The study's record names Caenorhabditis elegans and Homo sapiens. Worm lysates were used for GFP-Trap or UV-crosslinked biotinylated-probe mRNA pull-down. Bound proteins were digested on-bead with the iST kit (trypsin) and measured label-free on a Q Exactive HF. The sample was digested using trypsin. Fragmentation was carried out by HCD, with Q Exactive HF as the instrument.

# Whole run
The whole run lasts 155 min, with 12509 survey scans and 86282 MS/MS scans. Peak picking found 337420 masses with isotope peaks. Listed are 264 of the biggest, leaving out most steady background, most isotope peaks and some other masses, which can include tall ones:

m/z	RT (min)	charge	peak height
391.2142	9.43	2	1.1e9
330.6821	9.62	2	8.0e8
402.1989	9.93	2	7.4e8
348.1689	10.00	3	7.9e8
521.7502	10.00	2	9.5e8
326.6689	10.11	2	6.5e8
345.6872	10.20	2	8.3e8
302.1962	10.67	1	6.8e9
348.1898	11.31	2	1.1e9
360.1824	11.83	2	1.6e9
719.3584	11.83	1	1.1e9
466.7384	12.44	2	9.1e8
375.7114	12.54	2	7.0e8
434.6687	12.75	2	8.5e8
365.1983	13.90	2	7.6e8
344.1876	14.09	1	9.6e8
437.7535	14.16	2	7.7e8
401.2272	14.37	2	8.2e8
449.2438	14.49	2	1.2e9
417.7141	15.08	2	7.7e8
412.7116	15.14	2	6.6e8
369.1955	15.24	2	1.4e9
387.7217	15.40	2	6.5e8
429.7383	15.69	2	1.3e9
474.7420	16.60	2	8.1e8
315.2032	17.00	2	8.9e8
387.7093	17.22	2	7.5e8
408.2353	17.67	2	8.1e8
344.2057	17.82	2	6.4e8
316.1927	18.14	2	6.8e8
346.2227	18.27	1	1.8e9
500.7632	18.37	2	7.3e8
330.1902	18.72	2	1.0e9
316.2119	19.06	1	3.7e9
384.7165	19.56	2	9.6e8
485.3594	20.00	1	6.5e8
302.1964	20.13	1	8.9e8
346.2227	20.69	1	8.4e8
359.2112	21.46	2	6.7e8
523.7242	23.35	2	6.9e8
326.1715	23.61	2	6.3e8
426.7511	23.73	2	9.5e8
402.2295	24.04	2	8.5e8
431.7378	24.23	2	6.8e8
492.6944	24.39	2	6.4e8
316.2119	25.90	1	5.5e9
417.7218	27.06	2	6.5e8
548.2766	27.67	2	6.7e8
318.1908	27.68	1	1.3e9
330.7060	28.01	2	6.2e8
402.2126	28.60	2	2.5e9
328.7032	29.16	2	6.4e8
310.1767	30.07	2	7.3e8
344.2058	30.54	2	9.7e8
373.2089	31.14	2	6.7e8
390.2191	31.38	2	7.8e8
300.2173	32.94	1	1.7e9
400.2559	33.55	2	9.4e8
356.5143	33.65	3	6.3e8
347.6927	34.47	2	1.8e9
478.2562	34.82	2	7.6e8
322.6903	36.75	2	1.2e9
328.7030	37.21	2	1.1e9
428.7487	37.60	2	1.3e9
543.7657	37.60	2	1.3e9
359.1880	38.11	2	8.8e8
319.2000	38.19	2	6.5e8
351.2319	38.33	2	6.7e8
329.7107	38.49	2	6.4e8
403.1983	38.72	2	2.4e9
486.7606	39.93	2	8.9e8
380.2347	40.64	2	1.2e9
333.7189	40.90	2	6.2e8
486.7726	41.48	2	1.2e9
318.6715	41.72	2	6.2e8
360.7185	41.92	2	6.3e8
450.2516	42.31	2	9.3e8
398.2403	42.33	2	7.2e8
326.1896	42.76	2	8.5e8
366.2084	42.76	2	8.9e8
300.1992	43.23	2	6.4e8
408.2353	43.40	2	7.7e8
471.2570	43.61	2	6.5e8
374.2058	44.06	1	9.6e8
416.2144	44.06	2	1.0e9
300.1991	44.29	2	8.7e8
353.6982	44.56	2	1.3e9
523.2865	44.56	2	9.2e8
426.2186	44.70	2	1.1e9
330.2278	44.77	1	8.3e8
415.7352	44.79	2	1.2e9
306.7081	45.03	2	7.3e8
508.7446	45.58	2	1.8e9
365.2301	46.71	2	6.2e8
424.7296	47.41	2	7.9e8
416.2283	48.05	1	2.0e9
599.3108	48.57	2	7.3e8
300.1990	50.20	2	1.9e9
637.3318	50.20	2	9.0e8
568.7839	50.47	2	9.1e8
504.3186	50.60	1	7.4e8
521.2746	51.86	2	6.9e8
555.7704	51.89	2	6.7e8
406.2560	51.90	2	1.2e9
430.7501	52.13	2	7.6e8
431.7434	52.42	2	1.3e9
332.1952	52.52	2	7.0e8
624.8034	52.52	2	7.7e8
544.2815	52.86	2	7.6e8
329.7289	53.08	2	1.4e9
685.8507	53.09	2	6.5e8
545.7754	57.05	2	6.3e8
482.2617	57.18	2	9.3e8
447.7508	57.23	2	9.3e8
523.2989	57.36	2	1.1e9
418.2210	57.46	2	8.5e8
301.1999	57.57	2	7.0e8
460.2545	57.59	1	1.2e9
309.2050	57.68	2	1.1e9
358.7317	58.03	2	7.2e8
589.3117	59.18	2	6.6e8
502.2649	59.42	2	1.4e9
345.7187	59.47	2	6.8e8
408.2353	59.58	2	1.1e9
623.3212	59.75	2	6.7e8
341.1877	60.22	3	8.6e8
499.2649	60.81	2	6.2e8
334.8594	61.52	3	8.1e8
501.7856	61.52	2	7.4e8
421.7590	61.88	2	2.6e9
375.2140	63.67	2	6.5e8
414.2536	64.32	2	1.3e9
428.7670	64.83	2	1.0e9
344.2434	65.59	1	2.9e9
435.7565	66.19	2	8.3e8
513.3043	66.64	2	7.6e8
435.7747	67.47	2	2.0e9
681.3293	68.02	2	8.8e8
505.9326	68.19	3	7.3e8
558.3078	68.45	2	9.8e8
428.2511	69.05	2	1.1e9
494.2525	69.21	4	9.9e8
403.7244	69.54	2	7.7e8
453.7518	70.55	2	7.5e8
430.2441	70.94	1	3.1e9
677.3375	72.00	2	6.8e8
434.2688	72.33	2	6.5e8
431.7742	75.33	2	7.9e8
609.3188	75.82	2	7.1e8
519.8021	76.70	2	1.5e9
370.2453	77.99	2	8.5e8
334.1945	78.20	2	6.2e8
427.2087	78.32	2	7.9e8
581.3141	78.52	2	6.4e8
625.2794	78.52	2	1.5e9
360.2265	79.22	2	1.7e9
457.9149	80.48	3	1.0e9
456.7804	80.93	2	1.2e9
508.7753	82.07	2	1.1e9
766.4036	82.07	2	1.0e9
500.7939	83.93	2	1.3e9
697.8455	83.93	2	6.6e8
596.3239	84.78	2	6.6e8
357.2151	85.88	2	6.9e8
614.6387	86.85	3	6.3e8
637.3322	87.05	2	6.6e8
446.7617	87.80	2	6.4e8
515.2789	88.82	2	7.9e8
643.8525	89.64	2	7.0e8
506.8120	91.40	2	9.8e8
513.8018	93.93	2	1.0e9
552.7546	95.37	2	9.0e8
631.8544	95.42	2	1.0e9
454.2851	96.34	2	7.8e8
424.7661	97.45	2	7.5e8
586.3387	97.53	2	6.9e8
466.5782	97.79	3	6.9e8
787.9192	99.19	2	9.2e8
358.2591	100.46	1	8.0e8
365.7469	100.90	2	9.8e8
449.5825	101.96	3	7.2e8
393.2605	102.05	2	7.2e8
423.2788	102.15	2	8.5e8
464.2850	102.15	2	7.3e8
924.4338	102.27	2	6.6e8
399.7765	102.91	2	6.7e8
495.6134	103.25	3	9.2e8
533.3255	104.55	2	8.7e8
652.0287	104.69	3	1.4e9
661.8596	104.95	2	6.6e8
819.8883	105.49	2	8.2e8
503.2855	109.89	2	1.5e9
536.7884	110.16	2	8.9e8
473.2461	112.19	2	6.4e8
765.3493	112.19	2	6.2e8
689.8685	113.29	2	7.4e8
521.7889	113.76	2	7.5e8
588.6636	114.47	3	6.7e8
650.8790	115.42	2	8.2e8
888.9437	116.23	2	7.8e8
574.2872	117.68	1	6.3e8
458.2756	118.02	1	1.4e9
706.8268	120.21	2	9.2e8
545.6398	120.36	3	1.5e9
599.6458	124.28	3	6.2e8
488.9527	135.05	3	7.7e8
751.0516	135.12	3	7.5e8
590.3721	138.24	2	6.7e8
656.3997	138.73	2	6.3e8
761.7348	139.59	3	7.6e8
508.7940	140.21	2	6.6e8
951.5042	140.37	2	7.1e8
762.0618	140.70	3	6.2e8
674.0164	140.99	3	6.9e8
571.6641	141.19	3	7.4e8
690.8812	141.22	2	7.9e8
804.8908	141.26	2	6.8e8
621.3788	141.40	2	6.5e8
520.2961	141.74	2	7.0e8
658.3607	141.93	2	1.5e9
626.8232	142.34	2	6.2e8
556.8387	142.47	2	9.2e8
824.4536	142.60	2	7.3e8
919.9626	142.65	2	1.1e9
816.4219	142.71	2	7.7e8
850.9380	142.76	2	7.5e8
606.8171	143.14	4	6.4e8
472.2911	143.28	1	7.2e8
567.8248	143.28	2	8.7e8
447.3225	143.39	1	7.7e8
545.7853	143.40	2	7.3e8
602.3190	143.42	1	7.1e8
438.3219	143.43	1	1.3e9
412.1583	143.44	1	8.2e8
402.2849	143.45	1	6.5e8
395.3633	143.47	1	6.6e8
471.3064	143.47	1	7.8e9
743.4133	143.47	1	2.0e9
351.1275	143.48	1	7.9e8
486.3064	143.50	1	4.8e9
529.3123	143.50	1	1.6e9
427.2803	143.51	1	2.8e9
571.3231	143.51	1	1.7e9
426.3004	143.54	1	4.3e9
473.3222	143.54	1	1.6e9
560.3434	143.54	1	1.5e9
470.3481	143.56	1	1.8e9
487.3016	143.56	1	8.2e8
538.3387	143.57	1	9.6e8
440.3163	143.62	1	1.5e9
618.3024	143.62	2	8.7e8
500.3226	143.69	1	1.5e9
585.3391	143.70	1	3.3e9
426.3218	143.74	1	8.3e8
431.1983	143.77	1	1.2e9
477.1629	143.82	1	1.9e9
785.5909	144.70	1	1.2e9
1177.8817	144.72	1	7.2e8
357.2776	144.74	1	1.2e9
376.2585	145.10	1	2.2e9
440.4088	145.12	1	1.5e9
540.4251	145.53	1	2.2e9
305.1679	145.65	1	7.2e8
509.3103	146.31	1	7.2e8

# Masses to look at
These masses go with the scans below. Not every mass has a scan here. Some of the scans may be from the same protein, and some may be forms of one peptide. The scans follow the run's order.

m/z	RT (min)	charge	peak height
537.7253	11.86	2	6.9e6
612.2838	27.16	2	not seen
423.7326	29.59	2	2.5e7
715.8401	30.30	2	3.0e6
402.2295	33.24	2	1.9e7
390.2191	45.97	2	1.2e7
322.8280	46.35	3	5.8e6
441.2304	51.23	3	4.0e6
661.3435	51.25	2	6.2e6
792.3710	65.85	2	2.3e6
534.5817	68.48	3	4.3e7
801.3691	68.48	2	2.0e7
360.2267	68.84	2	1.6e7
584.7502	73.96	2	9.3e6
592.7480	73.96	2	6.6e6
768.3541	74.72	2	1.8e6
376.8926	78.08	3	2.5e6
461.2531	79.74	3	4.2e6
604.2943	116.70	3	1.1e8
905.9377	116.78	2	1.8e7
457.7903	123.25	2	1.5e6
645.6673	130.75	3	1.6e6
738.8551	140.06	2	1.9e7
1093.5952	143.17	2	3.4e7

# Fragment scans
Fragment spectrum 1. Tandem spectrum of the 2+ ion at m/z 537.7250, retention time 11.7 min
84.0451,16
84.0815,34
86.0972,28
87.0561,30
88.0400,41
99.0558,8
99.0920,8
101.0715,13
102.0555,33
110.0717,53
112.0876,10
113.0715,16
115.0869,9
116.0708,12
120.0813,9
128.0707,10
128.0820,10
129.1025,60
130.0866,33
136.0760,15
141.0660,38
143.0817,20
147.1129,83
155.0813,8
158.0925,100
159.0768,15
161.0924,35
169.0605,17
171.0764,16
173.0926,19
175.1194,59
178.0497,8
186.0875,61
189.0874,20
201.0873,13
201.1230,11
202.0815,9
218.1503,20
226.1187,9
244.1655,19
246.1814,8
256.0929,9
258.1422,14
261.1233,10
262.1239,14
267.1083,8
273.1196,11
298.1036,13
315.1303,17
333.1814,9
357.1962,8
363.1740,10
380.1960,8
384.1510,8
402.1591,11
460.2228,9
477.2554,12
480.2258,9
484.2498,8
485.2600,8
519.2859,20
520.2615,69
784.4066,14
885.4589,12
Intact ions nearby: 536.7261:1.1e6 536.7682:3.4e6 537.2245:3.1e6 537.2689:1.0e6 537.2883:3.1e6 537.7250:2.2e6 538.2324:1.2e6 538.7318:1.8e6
Ions assigned: no assignments
Peptide call: none found

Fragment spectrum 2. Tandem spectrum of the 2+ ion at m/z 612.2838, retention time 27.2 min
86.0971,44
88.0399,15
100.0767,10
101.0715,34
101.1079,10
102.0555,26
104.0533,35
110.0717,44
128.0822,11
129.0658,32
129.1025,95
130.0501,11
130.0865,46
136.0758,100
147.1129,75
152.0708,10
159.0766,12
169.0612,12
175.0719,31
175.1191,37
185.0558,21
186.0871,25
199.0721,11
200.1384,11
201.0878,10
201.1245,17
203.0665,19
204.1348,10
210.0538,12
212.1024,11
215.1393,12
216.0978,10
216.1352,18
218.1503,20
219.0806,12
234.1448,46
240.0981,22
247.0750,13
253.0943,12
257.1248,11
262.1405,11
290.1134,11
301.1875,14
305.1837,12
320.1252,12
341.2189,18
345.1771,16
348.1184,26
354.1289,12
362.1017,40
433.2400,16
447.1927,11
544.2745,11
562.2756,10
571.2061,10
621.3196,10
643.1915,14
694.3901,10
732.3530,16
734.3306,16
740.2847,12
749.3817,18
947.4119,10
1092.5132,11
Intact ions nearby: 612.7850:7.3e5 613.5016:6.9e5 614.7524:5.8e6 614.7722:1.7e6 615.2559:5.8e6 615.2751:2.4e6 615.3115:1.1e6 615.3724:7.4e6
Ions assigned:
y1 +K: 147.1129
y2 +A: 218.1503
y3 +S: 305.1837
y6 +QST: 621.3196
y7 +Q: 749.3817
y10 +DDI: 1092.5132
b2 +MD: 247.0750
b3 +D: 362.1017
y1-H2O: 129.1025
y1-NH3: 130.0865
y2-H2O: 200.1384
y2-NH3: 201.1245
y7-NH3: 732.3530
a2: 219.0806
immonium L/I: 86.0971
immonium D: 88.0399
immonium Q: 101.0715
immonium K: 101.1079
immonium M: 104.0533
Peptide call: MDDIQQSTSAK
Assignment confidence: 99%
From: Small Nuclear RNA (snRNA) Associated protein (sna-2, Q94050)

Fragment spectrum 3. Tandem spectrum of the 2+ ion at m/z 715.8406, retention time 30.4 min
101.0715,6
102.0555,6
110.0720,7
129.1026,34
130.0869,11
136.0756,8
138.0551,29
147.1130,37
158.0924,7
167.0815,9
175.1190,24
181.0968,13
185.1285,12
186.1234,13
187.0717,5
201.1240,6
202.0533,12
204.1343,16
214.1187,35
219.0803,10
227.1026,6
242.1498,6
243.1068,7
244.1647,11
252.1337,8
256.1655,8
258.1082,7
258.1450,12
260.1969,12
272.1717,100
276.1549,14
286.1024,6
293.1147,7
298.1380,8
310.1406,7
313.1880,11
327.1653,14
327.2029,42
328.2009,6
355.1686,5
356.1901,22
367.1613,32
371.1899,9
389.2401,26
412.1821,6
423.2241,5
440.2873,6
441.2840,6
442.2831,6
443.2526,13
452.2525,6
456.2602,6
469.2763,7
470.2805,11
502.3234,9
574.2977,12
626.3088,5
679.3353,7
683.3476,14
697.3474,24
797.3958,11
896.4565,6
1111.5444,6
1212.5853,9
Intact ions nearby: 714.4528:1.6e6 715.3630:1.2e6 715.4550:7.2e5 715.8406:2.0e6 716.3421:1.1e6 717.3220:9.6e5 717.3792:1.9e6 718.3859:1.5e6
Ions assigned:
y1 +R: 175.1190
y2 +P: 272.1717
y6: 683.3476
y7 +N: 797.3958
y8 +V: 896.4565
y11 +GSA: 1111.5444
y12 +T: 1212.5853
b2 +AM(+15.99): 219.0803
y1-NH3: 158.0924
internal SAV: 258.1450
internal PQAD: 412.1821
immonium Q: 101.0715
Peptide call: AM(+15.99)TGSAVNPQADPR
Assignment confidence: 99%
From: ER membrane protein complex subunit 3 (emc-3, Q9U1X6)

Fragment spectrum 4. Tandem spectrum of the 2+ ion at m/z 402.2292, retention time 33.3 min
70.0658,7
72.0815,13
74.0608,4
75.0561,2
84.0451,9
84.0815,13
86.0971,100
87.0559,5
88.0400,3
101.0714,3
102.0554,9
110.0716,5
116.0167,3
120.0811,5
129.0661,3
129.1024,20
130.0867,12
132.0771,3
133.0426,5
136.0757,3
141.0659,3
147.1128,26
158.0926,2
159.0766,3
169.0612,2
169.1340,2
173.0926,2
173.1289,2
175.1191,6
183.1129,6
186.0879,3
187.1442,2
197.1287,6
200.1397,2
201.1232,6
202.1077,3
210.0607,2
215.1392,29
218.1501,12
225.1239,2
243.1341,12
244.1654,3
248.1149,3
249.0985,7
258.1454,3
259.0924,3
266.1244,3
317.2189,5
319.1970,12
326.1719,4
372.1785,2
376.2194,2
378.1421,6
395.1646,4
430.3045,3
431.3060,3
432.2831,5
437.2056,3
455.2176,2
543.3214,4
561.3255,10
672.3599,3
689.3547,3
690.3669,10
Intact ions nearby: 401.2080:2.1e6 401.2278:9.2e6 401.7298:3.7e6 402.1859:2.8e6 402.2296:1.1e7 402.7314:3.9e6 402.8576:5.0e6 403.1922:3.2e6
Ions assigned:
y1 +K: 147.1128
y2 +A: 218.1501
y3 +T: 319.1970
y4 +L: 432.2831
y5 +E: 561.3255
y6 +E: 690.3669
b2 +LE: 243.1341
b3 +E: 372.1785
y1-H2O: 129.1024
y1-NH3: 130.0867
y2-H2O: 200.1397
y2-NH3: 201.1232
y6-H2O: 672.3599
b2-H2O: 225.1239
a2: 215.1392
internal TA: 173.0926
internal EE: 259.0924
immonium T: 74.0608
immonium E-H2O: 84.0451
immonium K-NH3: 84.0815
immonium L/I: 86.0971
immonium E: 102.0554
Peptide call: LEELTAK
Assignment confidence: 90%

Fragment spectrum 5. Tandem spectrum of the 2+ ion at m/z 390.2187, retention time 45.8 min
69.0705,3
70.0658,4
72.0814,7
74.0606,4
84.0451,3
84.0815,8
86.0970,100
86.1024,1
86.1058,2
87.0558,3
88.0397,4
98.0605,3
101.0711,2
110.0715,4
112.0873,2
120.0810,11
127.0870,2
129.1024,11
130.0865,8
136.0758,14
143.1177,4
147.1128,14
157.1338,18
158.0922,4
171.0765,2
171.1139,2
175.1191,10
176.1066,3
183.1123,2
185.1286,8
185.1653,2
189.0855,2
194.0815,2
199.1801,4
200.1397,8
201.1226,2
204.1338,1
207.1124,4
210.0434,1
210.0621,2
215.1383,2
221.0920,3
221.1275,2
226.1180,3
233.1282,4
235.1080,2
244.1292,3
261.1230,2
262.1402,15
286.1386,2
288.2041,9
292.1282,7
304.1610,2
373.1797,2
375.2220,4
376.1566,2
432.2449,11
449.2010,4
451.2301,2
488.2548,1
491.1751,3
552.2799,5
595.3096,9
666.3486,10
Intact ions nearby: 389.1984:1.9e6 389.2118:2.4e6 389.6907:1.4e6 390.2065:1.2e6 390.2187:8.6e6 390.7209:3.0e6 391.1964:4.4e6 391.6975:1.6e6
Ions assigned: no assignments
Peptide call: unknown

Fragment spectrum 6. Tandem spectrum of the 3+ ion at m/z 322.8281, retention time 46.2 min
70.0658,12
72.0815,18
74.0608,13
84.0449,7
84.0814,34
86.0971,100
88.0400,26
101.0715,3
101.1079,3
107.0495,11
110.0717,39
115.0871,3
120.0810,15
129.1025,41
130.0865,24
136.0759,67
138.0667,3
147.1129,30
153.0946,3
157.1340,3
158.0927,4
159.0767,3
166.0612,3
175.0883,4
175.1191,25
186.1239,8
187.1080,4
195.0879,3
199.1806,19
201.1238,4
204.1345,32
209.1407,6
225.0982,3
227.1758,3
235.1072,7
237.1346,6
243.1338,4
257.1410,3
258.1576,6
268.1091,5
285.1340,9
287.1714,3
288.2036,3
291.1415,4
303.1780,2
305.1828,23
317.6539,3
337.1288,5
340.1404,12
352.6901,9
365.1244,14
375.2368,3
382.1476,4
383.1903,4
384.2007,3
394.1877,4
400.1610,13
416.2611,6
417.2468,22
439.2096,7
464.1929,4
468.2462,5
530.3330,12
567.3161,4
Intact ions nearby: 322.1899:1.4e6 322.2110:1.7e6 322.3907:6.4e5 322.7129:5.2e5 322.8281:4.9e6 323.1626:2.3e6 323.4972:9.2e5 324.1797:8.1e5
Ions assigned:
y1 +K: 147.1129
y1 2+: 74.0608
y2 +G: 204.1345
y3 +T: 305.1828
y3 2+: 153.0946
y4 +Y: 468.2462
y5 +V: 567.3161
y6 2+ +H: 352.6901
b3 +DFH: 400.1610
y1-H2O: 129.1025
y1-NH3: 130.0865
y2-H2O: 186.1239
y2-NH3: 187.1080
y3-H2O: 287.1714
b3-H2O: 382.1476
a1: 88.0400
a2: 235.1072
internal TG: 159.0767
internal HV-CO: 209.1407
internal HV: 237.1346
internal FH-CO: 257.1410
internal FH: 285.1340
internal FHV: 384.2007
immonium V: 72.0815
immonium K-NH3: 84.0814
immonium K: 101.1079
immonium H: 110.0717
immonium F: 120.0810
immonium Y: 136.0759
Peptide call: DFHVYTGK
Assignment confidence: 99%
From: ACid Phosphatase family (acp-5, Q19390)

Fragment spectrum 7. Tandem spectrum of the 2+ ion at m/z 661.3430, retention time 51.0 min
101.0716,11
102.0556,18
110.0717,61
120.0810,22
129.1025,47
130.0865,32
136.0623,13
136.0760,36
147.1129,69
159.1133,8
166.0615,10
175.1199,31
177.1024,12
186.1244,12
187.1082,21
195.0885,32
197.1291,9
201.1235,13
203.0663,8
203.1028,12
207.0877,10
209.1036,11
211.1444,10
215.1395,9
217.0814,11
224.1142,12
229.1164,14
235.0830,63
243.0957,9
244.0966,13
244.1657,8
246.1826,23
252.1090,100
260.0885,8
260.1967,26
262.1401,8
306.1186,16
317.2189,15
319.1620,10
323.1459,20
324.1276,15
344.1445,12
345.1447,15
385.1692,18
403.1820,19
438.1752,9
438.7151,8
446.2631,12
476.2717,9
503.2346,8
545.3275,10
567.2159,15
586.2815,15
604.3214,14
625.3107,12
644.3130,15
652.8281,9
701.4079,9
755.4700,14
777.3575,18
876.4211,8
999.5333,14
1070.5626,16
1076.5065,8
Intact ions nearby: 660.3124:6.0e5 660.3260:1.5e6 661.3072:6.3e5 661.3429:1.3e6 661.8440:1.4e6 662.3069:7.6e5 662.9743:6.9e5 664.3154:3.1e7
Ions assigned:
y1 +K: 147.1129
y2 +V: 246.1826
y3 +A: 317.2189
y4 +E: 446.2631
y5 +V: 545.3275
y7 +PI: 755.4700
y9 +DE: 999.5333
y10 +A: 1070.5626
y11 2+ +H: 604.3214
b2 +NH: 252.1090
b3 +A: 323.1459
b4 +D: 438.1752
b5 +E: 567.2159
b7 +PI: 777.3575
b8 +V: 876.4211
b8 2+: 438.7151
b9 2+ +E: 503.2346
b10 +A: 1076.5065
y1-H2O: 129.1025
y1-NH3: 130.0865
b2-NH3: 235.0830
b3-NH3: 306.1186
b6-NH3 2+: 324.1276
a2: 224.1142
parent-NH3 2+: 652.8281
internal VE-CO: 201.1235
internal HA: 209.1036
internal PI: 211.1444
internal VE: 229.1164
immonium E: 102.0556
immonium H: 110.0717
Peptide call: NHADEPIVEAVK
Assignment confidence: 99%
From: ACid Phosphatase family (acp-5, Q19390)

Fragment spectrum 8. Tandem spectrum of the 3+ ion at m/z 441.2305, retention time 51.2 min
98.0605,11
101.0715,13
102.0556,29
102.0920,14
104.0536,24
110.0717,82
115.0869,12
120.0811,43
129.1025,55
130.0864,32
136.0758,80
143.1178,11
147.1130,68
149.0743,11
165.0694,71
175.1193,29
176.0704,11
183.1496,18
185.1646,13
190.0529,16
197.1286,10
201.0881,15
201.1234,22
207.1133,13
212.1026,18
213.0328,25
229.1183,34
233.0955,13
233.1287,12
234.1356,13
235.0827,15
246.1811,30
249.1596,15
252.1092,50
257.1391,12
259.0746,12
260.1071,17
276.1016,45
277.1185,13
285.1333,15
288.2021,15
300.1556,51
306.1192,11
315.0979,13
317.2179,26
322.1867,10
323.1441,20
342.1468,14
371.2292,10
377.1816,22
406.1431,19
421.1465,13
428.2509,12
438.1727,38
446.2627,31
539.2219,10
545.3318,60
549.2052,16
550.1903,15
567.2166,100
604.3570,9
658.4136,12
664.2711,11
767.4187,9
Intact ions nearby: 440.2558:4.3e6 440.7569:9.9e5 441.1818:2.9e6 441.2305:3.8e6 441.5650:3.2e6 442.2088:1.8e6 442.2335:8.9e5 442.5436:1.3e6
The same neutral mass as scan 7, in a different charge state and at about the same time. The peaks in common include that scan's b3, b4, b5, y1, y2, y3, y4 and y5.
Ions assigned:
y1 +K: 147.1130
y2 +V: 246.1811
y3 +A: 317.2179
y4 +E: 446.2627
y5 +V: 545.3318
y6 +I: 658.4136
b2 +NH: 252.1092
b3 +A: 323.1441
b4 +D: 438.1727
b5 +E: 567.2166
b6 +P: 664.2711
y1-H2O: 129.1025
y1-NH3: 130.0864
y4-H2O: 428.2509
b2-NH3: 235.0827
b3-NH3: 306.1192
b4-NH3: 421.1465
b5-H2O: 549.2052
b5-NH3: 550.1903
a5: 539.2219
internal EA: 201.0881
internal VE-CO: 201.1234
internal VE: 229.1183
internal VEA: 300.1556
immonium E: 102.0556
immonium H: 110.0717
Peptide call: NHADEPIVEAVK
Assignment confidence: 99%
From: ACid Phosphatase family (acp-5, Q19390)

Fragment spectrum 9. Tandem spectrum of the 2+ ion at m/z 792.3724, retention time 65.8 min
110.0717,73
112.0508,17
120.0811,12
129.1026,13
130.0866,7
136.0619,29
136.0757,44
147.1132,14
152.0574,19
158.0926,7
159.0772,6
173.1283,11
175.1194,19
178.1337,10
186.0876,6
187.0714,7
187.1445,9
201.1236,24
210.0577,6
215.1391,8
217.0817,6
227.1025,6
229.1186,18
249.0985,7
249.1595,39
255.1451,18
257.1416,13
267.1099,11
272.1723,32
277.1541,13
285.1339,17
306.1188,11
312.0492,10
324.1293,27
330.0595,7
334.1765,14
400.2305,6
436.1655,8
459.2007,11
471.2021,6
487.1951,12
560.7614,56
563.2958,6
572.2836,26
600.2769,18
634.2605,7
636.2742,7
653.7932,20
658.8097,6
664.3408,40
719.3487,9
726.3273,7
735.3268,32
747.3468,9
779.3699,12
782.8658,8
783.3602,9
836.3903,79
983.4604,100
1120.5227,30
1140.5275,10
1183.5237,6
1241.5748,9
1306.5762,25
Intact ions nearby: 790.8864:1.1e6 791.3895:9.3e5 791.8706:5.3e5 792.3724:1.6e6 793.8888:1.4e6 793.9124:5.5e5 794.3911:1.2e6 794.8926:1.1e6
Ions assigned:
y1 +R: 175.1194
y2 +P: 272.1723
y3 +Q: 400.2305
y4 +Y: 563.2958
y5 +T: 664.3408
y6 +D: 779.3699
y7 +G: 836.3903
y8 +F: 983.4604
y9 +H: 1120.5227
y9 2+: 560.7614
y11 +GE: 1306.5762
y11 2+: 653.7932
y12 2+ +Y: 735.3268
b2 +IY: 277.1541
b3 +G: 334.1765
b5 +EH: 600.2769
b6 +F: 747.3468
y1-NH3: 158.0926
y2-NH3: 255.1451
y12-H2O 2+: 726.3273
a2: 249.1595
a5: 572.2836
a6: 719.3487
parent-H2O 2+: 782.8658
parent-NH3 2+: 783.3602
internal GE-CO: 159.0772
internal GE: 187.0714
internal DT: 217.0817
internal EH-H2O: 249.0985
internal HF-CO: 257.1416
internal EH: 267.1099
internal HF: 285.1339
internal GEH-H2O: 306.1188
internal GEH: 324.1293
internal GEHF: 471.2021
internal YGEH: 487.1951
immonium H: 110.0717
immonium F: 120.0811
immonium Y: 136.0757
Peptide call: IYGEHFGDTYQPR as its M+1 isotope
Assignment confidence: 99%
From: ACid Phosphatase family (acp-5, Q19390)

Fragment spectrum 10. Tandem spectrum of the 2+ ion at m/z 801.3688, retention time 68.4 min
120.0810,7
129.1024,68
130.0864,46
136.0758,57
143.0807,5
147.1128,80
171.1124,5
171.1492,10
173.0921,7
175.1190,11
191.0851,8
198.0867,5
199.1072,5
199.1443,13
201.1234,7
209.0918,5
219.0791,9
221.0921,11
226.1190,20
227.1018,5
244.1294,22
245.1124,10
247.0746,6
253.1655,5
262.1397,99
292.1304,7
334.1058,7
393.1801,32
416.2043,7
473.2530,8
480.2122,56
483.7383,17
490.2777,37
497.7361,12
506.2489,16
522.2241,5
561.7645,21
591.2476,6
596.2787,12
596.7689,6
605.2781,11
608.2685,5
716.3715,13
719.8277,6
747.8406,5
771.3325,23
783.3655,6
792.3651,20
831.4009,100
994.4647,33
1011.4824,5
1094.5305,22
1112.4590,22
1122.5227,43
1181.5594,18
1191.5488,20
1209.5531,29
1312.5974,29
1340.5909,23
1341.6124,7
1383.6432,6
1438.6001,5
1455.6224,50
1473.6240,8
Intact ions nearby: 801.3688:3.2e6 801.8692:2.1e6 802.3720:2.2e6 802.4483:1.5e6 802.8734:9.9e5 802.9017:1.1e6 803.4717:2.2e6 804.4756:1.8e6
Ions assigned:
y1 +K: 147.1128
y2 +D: 262.1397
y3 +M: 393.1801
y4 +S: 480.2122
y5 +Q: 608.2685
y6 +Y: 771.3325
y9 +PED: 1112.4590
y12 2+ +GLR: 719.8277
b2 +YG: 221.0921
b4 +LR: 490.2777
b6 +PE: 716.3715
b7 +D: 831.4009
b7 2+: 416.2043
b8 +Y: 994.4647
b8 2+: 497.7361
b9 +Q: 1122.5227
b9 2+: 561.7645
b10 +S: 1209.5531
b10 2+: 605.2781
b11 +M: 1340.5909
b12 +D: 1455.6224
y1-H2O: 129.1024
y1-NH3: 130.0864
y2-H2O: 244.1294
y2-NH3: 245.1124
y5-NH3: 591.2476
b4-NH3: 473.2530
b10-H2O: 1191.5488
b10-H2O 2+: 596.2787
b10-NH3 2+: 596.7689
b12-NH3: 1438.6001
a9: 1094.5305
a10: 1181.5594
a11: 1312.5974
parent-H2O 2+: 792.3651
internal GL: 171.1124
internal SM-CO: 191.0851
internal PE-CO: 199.1072
internal PE-H2O: 209.0918
internal SM: 219.0791
internal PE: 227.1018
internal MD: 247.0746
internal YQ: 292.1304
internal SMD: 334.1058
immonium Y: 136.0758
Peptide call: YGLRPEDYQSMDK
Assignment confidence: 99%
From: NADH dehydrogenase [ubiquinone] 1 beta subcomplex subunit 8, mitochondrial (ndub-8, Q9XWJ5)

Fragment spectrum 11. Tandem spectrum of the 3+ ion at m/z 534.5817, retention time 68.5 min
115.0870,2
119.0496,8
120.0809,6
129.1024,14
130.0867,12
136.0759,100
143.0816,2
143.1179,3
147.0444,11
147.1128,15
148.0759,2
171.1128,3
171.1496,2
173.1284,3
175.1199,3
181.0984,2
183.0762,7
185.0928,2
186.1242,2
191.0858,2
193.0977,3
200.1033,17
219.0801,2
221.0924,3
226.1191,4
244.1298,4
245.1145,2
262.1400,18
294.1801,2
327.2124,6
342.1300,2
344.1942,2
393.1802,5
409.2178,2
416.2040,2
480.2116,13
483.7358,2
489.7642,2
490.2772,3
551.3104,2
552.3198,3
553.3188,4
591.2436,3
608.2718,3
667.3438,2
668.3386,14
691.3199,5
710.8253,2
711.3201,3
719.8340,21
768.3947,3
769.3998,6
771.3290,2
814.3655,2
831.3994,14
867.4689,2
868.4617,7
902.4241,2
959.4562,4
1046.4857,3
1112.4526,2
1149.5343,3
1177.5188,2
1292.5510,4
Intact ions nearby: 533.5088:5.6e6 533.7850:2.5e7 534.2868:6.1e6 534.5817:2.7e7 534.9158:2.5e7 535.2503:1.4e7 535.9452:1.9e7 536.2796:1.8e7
The same neutral mass as scan 10, in a different charge state and at about the same time. Recurring here: scan 10's y1, y2, y3, y4, y5, y6, y9 and y12 2+.
Ions assigned:
y1 +K: 147.1128
y2 +D: 262.1400
y3 +M: 393.1802
y4 +S: 480.2116
y5 +Q: 608.2718
y6 +Y: 771.3290
y9 +PED: 1112.4526
y11 2+ +LR: 691.3199
y12 2+ +G: 719.8340
b2 +YG: 221.0924
b4 +LR: 490.2772
b7 +PED: 831.3994
b7 2+: 416.2040
y1-H2O: 129.1024
y1-NH3: 130.0867
y2-H2O: 244.1298
y2-NH3: 245.1145
y5-NH3: 591.2436
y12-H2O 2+: 710.8253
y12-NH3 2+: 711.3201
b7-NH3: 814.3655
a2: 193.0977
internal GL-CO: 143.1179
internal GL: 171.1128
internal SM-CO: 191.0858
internal SM: 219.0801
internal GLR: 327.2124
internal PED: 342.1300
immonium Y: 136.0759
Peptide call: YGLRPEDYQSMDK
Assignment confidence: 99%
From: NADH dehydrogenase [ubiquinone] 1 beta subcomplex subunit 8, mitochondrial (ndub-8, Q9XWJ5)

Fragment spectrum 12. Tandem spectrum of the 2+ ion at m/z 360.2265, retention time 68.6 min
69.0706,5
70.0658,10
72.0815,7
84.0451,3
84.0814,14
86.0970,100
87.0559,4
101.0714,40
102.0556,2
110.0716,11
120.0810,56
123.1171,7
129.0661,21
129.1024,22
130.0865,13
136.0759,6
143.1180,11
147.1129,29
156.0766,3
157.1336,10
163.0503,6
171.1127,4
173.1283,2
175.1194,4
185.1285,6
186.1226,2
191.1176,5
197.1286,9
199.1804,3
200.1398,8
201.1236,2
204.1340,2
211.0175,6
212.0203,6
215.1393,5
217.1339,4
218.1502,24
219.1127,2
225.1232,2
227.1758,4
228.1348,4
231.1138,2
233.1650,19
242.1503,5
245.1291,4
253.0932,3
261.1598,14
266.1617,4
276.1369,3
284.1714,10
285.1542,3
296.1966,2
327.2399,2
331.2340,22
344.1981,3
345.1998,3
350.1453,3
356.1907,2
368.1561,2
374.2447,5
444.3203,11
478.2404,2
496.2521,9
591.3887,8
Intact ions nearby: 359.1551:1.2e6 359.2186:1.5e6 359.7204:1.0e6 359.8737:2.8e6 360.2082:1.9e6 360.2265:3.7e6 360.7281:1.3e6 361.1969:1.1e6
Ions assigned:
y1 +K: 147.1129
y2 +A: 218.1502
y3 +L: 331.2340
y4 +I: 444.3203
y5 +F: 591.3887
y5 2+: 296.1966
b2 +GA: 129.0661
b3 +F: 276.1369
y1-H2O: 129.1024
y1-NH3: 130.0865
y2-H2O: 200.1398
y2-NH3: 201.1236
a2: 101.0714
internal LA-CO: 157.1336
internal LA: 185.1285
internal AF-CO: 191.1176
internal IL-CO: 199.1804
internal AF: 219.1127
internal IL: 227.1758
internal FI-CO: 233.1650
internal FI: 261.1598
internal FIL: 374.2447
immonium K-NH3: 84.0814
immonium L/I: 86.0970
immonium F: 120.0810
Peptide call: GAFILAK
Assignment confidence: 80%
From: Putative 1-acyl-sn-glycerol-3-phosphate acyltransferase acl-1 (acl-1, Q93841), if the peptide is right

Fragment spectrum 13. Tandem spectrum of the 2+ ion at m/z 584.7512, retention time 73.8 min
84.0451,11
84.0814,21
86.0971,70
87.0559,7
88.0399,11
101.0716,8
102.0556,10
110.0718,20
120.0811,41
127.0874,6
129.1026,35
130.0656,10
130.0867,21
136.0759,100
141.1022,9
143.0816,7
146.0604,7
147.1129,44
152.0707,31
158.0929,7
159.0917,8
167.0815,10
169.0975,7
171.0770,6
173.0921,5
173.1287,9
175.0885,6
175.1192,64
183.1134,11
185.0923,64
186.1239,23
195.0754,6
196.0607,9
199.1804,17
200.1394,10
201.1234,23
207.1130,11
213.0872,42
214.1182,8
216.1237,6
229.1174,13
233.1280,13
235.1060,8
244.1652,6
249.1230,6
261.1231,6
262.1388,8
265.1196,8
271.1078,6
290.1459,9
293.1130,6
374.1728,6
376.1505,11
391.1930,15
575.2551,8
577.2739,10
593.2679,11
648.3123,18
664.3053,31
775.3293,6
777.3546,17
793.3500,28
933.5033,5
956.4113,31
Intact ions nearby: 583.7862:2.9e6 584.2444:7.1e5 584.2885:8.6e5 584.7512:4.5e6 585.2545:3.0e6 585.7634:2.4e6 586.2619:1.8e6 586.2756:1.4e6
Ions assigned:
y1 +R: 175.1192
y2 +D: 290.1459
y3 +T: 391.1930
y4 +W(+15.99): 593.2679
y5 +A: 664.3053
y6 +E: 793.3500
y7 +Y: 956.4113
b2 +DP: 213.0872
b3 +Y: 376.1505
y1-NH3: 158.0929
y4-H2O: 575.2551
b2-H2O: 195.0754
a1: 88.0399
a2: 185.0923
internal PY-CO: 233.1280
internal PY: 261.1231
internal YE-CO: 265.1196
internal YE: 293.1130
immonium E-H2O: 84.0451
immonium E: 102.0556
immonium Y: 136.0759
immonium W: 159.0917
Peptide call: DPYEAW(+15.99)TDR
Assignment confidence: 75%
From: NADH dehydrogenase [ubiquinone] 1 beta subcomplex subunit 8, mitochondrial (ndub-8, Q9XWJ5), if the peptide is right

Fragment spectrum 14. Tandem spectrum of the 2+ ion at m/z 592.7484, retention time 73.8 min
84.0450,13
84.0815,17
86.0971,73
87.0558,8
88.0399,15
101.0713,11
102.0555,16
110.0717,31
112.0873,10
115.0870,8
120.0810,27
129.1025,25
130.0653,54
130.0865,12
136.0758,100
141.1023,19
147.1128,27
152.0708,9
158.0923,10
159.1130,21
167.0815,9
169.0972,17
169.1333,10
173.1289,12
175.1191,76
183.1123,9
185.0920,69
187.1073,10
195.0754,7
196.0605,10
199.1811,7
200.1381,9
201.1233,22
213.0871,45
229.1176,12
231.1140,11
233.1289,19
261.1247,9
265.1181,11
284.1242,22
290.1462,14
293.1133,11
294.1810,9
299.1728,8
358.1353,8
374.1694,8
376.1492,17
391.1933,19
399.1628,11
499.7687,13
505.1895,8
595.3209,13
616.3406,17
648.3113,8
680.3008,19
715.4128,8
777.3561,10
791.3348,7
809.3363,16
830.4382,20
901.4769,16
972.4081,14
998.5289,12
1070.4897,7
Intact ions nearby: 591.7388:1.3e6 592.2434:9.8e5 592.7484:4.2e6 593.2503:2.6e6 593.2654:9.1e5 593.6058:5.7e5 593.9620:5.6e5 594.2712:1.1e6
Ions assigned:
y1 +R: 175.1191
y2 +D: 290.1462
y3 +T: 391.1933
y5 +AW(+31.99): 680.3008
y6 +E: 809.3363
y7 +Y: 972.4081
b2 +DP: 213.0871
b3 +Y: 376.1492
b4 +E: 505.1895
y1-NH3: 158.0923
y3-NH3: 374.1694
y6-H2O: 791.3348
b2-H2O: 195.0754
a1: 88.0399
a2: 185.0920
immonium E-H2O: 84.0450
immonium E: 102.0555
immonium R-NH3: 112.0873
immonium Y: 136.0758
Peptide call: DPYEAW(+31.99)TDR
Assignment confidence: 85%
From: NADH dehydrogenase [ubiquinone] 1 beta subcomplex subunit 8, mitochondrial (ndub-8, Q9XWJ5)

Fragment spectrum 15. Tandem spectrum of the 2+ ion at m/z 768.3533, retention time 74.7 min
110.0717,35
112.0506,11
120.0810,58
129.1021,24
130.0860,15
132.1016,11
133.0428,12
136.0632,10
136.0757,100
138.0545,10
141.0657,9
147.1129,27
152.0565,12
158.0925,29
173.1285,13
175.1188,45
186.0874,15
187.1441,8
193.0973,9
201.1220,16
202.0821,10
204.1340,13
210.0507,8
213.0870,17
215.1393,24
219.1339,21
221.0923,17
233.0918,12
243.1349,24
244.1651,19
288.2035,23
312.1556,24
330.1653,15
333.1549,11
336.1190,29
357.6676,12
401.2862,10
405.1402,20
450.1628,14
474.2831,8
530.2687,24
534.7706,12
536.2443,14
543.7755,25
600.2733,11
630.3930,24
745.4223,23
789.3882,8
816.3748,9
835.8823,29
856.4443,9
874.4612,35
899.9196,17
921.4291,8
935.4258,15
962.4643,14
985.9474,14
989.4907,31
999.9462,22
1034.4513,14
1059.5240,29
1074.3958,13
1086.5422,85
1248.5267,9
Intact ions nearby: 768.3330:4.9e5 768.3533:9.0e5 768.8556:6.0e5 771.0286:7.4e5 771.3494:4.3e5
Ions assigned:
y1 +R: 175.1188
y2 +L: 288.2035
y3 +I: 401.2862
y5 +TQ: 630.3930
y6 +D: 745.4223
y7 +E: 874.4612
y8 +D: 989.4907
y9 +P: 1086.5422
y9 2+: 543.7755
b2 +YG: 221.0923
b3 +D: 336.1190
b4 +N: 450.1628
y1-NH3: 158.0925
y9-H2O 2+: 534.7706
a2: 193.0973
internal PD: 213.0870
immonium Y: 136.0757
Peptide call: YGDNPDEDTQILR
Assignment confidence: 99%
From: Uncharacterized oxidoreductase dhs-5 (dhs-5, Q10130)

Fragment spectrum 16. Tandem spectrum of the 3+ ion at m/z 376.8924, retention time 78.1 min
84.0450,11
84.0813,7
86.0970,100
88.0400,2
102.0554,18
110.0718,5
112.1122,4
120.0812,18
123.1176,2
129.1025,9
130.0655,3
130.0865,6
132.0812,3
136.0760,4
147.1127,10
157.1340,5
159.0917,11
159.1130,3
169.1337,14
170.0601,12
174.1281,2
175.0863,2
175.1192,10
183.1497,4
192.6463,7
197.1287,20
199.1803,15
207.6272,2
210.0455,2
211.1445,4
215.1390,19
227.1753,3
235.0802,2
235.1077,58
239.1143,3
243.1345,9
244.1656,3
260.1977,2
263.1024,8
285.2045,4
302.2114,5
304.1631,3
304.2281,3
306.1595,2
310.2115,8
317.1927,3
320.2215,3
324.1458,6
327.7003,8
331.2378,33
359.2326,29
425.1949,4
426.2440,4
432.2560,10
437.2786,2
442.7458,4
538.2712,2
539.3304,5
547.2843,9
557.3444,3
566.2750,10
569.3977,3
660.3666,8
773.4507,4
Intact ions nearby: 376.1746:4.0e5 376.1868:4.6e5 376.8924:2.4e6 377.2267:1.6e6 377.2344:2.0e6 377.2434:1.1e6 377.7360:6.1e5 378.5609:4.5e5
Ions assigned:
y1 +K: 147.1127
y3 +ER: 432.2560
y4 +D: 547.2843
y5 +I: 660.3666
y6 +I: 773.4507
b2 +LL: 227.1753
y1-H2O: 129.1025
y1-NH3: 130.0865
y2-H2O: 285.2045
y3-H2O 2+: 207.6272
y7-H2O 2+: 442.7458
a2: 199.1803
immonium E-H2O: 84.0450
immonium K-NH3: 84.0813
immonium L/I: 86.0970
immonium D: 88.0400
immonium E: 102.0554
Peptide call: LLEIIDERK
Assignment confidence: 99%
From: Small Nuclear RNA (snRNA) Associated protein (sna-2, Q94050)

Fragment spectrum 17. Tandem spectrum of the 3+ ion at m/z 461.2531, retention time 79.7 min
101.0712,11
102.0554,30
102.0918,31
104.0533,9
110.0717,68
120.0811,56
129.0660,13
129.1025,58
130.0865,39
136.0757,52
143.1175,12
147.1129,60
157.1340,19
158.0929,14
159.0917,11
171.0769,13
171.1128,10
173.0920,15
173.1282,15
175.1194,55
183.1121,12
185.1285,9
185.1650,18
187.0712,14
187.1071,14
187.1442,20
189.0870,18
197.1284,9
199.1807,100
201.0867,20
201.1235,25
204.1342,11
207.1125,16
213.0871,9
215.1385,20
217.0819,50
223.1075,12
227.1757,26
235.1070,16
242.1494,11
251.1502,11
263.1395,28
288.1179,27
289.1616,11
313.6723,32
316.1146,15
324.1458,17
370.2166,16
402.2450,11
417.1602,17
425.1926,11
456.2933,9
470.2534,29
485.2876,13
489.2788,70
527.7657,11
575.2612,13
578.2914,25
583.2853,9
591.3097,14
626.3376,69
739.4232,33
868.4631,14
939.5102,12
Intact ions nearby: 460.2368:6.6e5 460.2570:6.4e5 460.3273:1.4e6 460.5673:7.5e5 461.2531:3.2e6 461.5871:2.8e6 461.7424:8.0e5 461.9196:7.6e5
Ions assigned:
y1 +R: 175.1194
y2 +N: 289.1616
y3 +L: 402.2450
y4 +S: 489.2788
y5 +H: 626.3376
y5 2+: 313.6723
y6 +L: 739.4232
y6 2+: 370.2166
y7 +E: 868.4631
y8 +A: 939.5102
y8 2+: 470.2534
y9 2+ +D: 527.7657
y10 2+ +T: 578.2914
b2 +LL: 227.1757
y1-NH3: 158.0929
a2: 199.1807
internal TDA: 288.1179
internal DAE: 316.1146
internal TDAE: 417.1602
immonium E: 102.0554
immonium H: 110.0717
Peptide call: LLTDAELHSLNR
Assignment confidence: 99%
From: Receptor-mediated endocytosis protein 6 (rme-6, Q9GYH7)

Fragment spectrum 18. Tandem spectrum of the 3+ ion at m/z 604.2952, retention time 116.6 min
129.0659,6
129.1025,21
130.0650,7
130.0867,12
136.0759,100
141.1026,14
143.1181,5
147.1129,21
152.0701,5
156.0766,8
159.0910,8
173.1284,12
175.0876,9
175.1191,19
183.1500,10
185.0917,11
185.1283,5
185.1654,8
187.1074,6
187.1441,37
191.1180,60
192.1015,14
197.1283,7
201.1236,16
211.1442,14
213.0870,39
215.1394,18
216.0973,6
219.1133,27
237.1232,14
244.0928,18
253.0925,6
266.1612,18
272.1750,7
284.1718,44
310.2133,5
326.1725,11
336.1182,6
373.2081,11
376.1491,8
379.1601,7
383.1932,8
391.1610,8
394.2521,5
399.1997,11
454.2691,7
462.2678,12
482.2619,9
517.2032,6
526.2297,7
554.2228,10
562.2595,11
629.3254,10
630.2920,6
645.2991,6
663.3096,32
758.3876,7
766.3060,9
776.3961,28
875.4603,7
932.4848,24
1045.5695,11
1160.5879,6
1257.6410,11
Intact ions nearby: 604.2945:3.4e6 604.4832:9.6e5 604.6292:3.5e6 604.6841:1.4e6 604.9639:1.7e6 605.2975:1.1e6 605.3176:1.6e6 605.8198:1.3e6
Ions assigned:
y1 +K: 147.1129
y2 +H: 284.1718
y3 +D: 399.1997
y4 +Y: 562.2595
y5 +T: 663.3096
y6 +I: 776.3961
y7 +V: 875.4603
y8 +G: 932.4848
y9 +L: 1045.5695
y10 +D: 1160.5879
y11 +P: 1257.6410
y11 2+: 629.3254
b2 +FA: 219.1133
b4 +GD: 391.1610
b5 +Y: 554.2228
b7 +PD: 766.3060
y1-H2O: 129.1025
y1-NH3: 130.0867
y2-H2O: 266.1612
y5-H2O: 645.2991
y6-H2O: 758.3876
a2: 191.1180
a5: 526.2297
internal AG: 129.0659
internal PD-CO: 185.0917
internal IT-CO: 187.1441
internal IT-H2O: 197.1283
internal PD: 213.0870
internal IT: 215.1394
internal AGD: 244.0928
internal DH: 253.0925
internal PDL: 326.1725
internal GDY: 336.1182
internal DYP: 376.1491
internal PDLG: 383.1932
internal PDLGV: 482.2619
internal TYDH: 517.2032
immonium Y: 136.0759
Peptide call: FAGDYPDLGVITYDHK
Assignment confidence: 99%
From: NADH dehydrogenase [ubiquinone] 1 beta subcomplex subunit 8, mitochondrial (ndub-8, Q9XWJ5)

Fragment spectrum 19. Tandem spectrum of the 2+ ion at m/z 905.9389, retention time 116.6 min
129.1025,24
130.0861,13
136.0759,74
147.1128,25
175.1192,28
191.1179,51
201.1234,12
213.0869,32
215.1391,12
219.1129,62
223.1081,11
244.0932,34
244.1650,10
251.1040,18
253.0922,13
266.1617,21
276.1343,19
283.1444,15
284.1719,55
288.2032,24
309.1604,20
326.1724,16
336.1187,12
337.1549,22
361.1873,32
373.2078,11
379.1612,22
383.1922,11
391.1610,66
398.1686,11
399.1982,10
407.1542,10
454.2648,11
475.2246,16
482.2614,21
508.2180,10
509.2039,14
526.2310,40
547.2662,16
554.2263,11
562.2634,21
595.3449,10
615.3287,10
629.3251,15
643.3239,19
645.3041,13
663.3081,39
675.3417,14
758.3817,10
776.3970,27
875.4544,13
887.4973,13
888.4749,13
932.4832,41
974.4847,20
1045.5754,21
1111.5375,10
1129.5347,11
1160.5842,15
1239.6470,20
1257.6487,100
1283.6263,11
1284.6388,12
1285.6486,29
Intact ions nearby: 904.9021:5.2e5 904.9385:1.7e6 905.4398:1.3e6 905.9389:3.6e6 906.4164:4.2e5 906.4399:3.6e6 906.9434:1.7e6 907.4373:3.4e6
The same neutral mass as scan 18, in a different charge state and at about the same time. The peaks in common include scan 18's y5, y6, y7, y8, y9, y10, y11 and y11 2+.
Ions assigned:
y1 +K: 147.1128
y2 +H: 284.1719
y3 +D: 399.1982
y4 +Y: 562.2634
y5 +T: 663.3081
y6 +I: 776.3970
y7 +V: 875.4544
y8 +G: 932.4832
y9 +L: 1045.5754
y10 +D: 1160.5842
y11 +P: 1257.6487
y11 2+: 629.3251
b2 +FA: 219.1129
b3 +G: 276.1343
b4 +D: 391.1610
b5 +Y: 554.2263
y1-H2O: 129.1025
y1-NH3: 130.0861
y2-H2O: 266.1617
y5-H2O: 645.3041
y6-H2O: 758.3817
y11-H2O: 1239.6470
a2: 191.1179
a5: 526.2310
internal PD: 213.0869
internal IT: 215.1391
internal AGD: 244.0932
internal DH: 253.0922
internal PDL: 326.1724
internal GDY: 336.1187
internal PDLG: 383.1922
internal AGDY: 407.1542
internal PDLGV: 482.2614
internal PDLGVI: 595.3449
immonium Y: 136.0759
Peptide call: FAGDYPDLGVITYDHK
Assignment confidence: 99%
From: NADH dehydrogenase [ubiquinone] 1 beta subcomplex subunit 8, mitochondrial (ndub-8, Q9XWJ5)

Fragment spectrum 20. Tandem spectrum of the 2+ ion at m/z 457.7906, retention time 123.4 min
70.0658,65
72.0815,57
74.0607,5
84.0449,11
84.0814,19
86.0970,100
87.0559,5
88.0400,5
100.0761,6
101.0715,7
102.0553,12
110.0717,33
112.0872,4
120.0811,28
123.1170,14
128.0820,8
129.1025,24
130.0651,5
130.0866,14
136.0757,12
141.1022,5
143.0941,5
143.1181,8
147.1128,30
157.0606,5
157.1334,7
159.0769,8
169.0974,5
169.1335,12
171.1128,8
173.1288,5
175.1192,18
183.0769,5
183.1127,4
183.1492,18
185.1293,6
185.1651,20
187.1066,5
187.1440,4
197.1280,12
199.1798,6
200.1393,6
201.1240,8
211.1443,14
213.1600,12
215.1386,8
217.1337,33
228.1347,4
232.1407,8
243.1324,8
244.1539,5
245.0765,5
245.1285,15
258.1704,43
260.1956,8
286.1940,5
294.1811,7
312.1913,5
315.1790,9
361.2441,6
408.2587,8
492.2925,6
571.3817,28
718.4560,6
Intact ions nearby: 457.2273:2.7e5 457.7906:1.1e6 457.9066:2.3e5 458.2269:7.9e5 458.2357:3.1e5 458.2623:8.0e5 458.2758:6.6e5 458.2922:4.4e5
Ions assigned:
y1 +K: 147.1128
y2 +L: 260.1956
y3 +T: 361.2441
y5 +PL: 571.3817
y5 2+: 286.1940
y6 +F: 718.4560
y7 2+ +P: 408.2587
b2 +VP: 197.1280
y1-H2O: 129.1025
y1-NH3: 130.0866
a2: 169.1335
internal PL-CO: 183.1492
internal LT-CO: 187.1440
internal PL: 211.1443
internal LT: 215.1386
internal PF-CO: 217.1337
internal PF: 245.1285
internal PLT-H2O: 294.1811
internal PLT: 312.1913
immonium P: 70.0658
immonium V: 72.0815
immonium T: 74.0607
immonium K-NH3: 84.0814
immonium L/I: 86.0970
immonium F: 120.0811
Peptide call: VPFPLTLK
Assignment confidence: 99%
From: ER membrane protein complex subunit 3 (emc-3, Q9U1X6)

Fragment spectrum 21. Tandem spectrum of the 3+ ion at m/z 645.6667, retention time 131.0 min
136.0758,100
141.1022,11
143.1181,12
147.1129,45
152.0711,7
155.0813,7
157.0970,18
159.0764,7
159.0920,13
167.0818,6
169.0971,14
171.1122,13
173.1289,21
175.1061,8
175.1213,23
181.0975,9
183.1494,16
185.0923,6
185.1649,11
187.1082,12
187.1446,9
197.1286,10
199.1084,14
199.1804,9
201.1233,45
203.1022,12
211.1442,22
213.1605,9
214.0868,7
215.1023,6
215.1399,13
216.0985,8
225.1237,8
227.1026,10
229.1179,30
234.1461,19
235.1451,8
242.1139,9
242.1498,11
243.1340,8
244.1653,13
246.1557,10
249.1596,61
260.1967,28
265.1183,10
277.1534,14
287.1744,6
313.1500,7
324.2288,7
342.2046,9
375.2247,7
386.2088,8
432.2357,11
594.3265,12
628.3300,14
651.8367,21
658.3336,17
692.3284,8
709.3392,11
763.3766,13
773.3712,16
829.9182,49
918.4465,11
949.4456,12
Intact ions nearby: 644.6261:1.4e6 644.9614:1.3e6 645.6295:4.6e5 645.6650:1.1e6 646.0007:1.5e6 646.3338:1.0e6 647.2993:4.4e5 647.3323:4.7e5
Ions assigned:
y1 +R: 175.1213
y2 +A: 246.1557
y3 +W: 432.2357
y5 +PE: 658.3336
y7 +PY: 918.4465
y9 2+ +RL: 594.3265
y10 2+ +D: 651.8367
y11 2+ +D: 709.3392
y12 2+ +Q: 773.3712
y13 2+ +L: 829.9182
b2 +YI: 277.1534
a2: 249.1596
immonium Y: 136.0758
immonium W: 159.0920
Peptide call: YILQDDRLPYPEWAR
Assignment confidence: 99%
From: ACid Phosphatase family (acp-5, Q19390)

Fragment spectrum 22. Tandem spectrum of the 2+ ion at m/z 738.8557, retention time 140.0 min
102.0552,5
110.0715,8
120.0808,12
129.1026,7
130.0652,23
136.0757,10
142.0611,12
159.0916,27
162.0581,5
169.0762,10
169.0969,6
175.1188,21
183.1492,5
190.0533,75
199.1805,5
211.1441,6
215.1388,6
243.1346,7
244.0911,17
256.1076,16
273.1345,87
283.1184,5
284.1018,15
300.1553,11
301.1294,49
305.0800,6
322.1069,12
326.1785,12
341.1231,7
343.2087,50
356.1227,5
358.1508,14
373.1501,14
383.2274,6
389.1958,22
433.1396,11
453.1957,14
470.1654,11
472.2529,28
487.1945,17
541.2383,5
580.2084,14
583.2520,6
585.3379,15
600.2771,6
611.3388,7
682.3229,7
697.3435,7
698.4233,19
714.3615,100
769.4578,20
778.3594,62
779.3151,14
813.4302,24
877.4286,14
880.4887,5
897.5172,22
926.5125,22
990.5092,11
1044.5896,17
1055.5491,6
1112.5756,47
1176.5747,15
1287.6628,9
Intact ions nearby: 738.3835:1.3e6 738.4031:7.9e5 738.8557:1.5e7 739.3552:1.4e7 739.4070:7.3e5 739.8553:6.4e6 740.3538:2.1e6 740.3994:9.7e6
Ions assigned:
y1 +R: 175.1188
y3 +M(+15.99)M: 453.1957
y6 +PID: 778.3594
y7 +V: 877.4286
y8 +L: 990.5092
y10 +GE: 1176.5747
b2 +NW: 301.1294
b3 +G: 358.1508
b4 +E: 487.1945
b5 +L: 600.2771
y3-CH4SO: 389.1958
y6-CH4SO: 714.3615
y7-CH4SO: 813.4302
y8-CH4SO: 926.5125
y9-CH4SO: 1055.5491
y10-CH4SO: 1112.5756
b2-H2O: 283.1184
b2-NH3: 284.1018
b3-NH3: 341.1231
b4-NH3: 470.1654
b5-NH3: 583.2520
b6-NH3: 682.3229
a2: 273.1345
internal GEL: 300.1553
internal WGE: 373.1501
immonium E: 102.0552
immonium W: 159.0916
Peptide call: NWGELVPIDM(+15.99)MR
Assignment confidence: 50%
Close rivals: NWGELVPIDMM(+15.99)R (confidence 45%)
Too few site-determining ions to place the modification firmly.
From: NADH dehydrogenase [ubiquinone] 1 beta subcomplex subunit 8, mitochondrial (ndub-8, Q9XWJ5)

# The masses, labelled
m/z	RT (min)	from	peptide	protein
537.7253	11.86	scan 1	unlabelled	-
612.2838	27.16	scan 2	MDDIQQSTSAK	sna-2
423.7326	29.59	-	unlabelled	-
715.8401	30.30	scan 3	AM(+15.99)TGSAVNPQADPR	emc-3
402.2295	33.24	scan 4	LEELTAK	-
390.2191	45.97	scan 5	unlabelled	-
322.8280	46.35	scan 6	DFHVYTGK	acp-5
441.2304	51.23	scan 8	NHADEPIVEAVK	acp-5
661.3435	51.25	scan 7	NHADEPIVEAVK	acp-5
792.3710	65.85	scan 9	IYGEHFGDTYQPR as its M+1 isotope	acp-5
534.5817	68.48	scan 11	YGLRPEDYQSMDK	ndub-8
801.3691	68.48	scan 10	YGLRPEDYQSMDK	ndub-8
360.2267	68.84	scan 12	GAFILAK (uncertain)	acl-1, if the peptide is right
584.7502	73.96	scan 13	DPYEAW(+15.99)TDR (uncertain)	ndub-8, if the peptide is right
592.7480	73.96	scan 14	DPYEAW(+31.99)TDR	ndub-8
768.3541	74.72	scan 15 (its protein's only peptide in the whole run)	YGDNPDEDTQILR	dhs-5 (rests on one peptide)
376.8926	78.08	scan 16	LLEIIDERK	sna-2
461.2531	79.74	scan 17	LLTDAELHSLNR	rme-6
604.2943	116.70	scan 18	FAGDYPDLGVITYDHK	ndub-8
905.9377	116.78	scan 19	FAGDYPDLGVITYDHK	ndub-8
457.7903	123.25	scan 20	VPFPLTLK	emc-3
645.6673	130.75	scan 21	YILQDDRLPYPEWAR	acp-5
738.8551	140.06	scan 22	NWGELVPIDM(+15.99)MR (site uncertain)	ndub-8
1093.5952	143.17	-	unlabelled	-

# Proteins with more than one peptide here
- Scans 2 and 16: 2 peptides of Small Nuclear RNA (snRNA) Associated protein (sna-2, Q94050). These scans cover residues 228-238 and 267-275 of its 663 residues.
- Scans 3 and 20: 2 peptides of ER membrane protein complex subunit 3 (emc-3, Q9U1X6). These scans cover residues 138-145 and 202-215 of its 234 residues.
- Scans 6, 7, 8, 9 and 21: 4 peptides of ACid Phosphatase family (acp-5, Q19390). These scans cover residues 75-95, 180-191 and 203-217 of its 416 residues.
- Scans 10, 11, 14, 18, 19 and 22: 4 peptides of NADH dehydrogenase [ubiquinone] 1 beta subcomplex subunit 8, mitochondrial (ndub-8, Q9XWJ5). These scans cover residues 73-85, 91-115 and 120-131 of its 215 residues. Scan 13 may belong here too.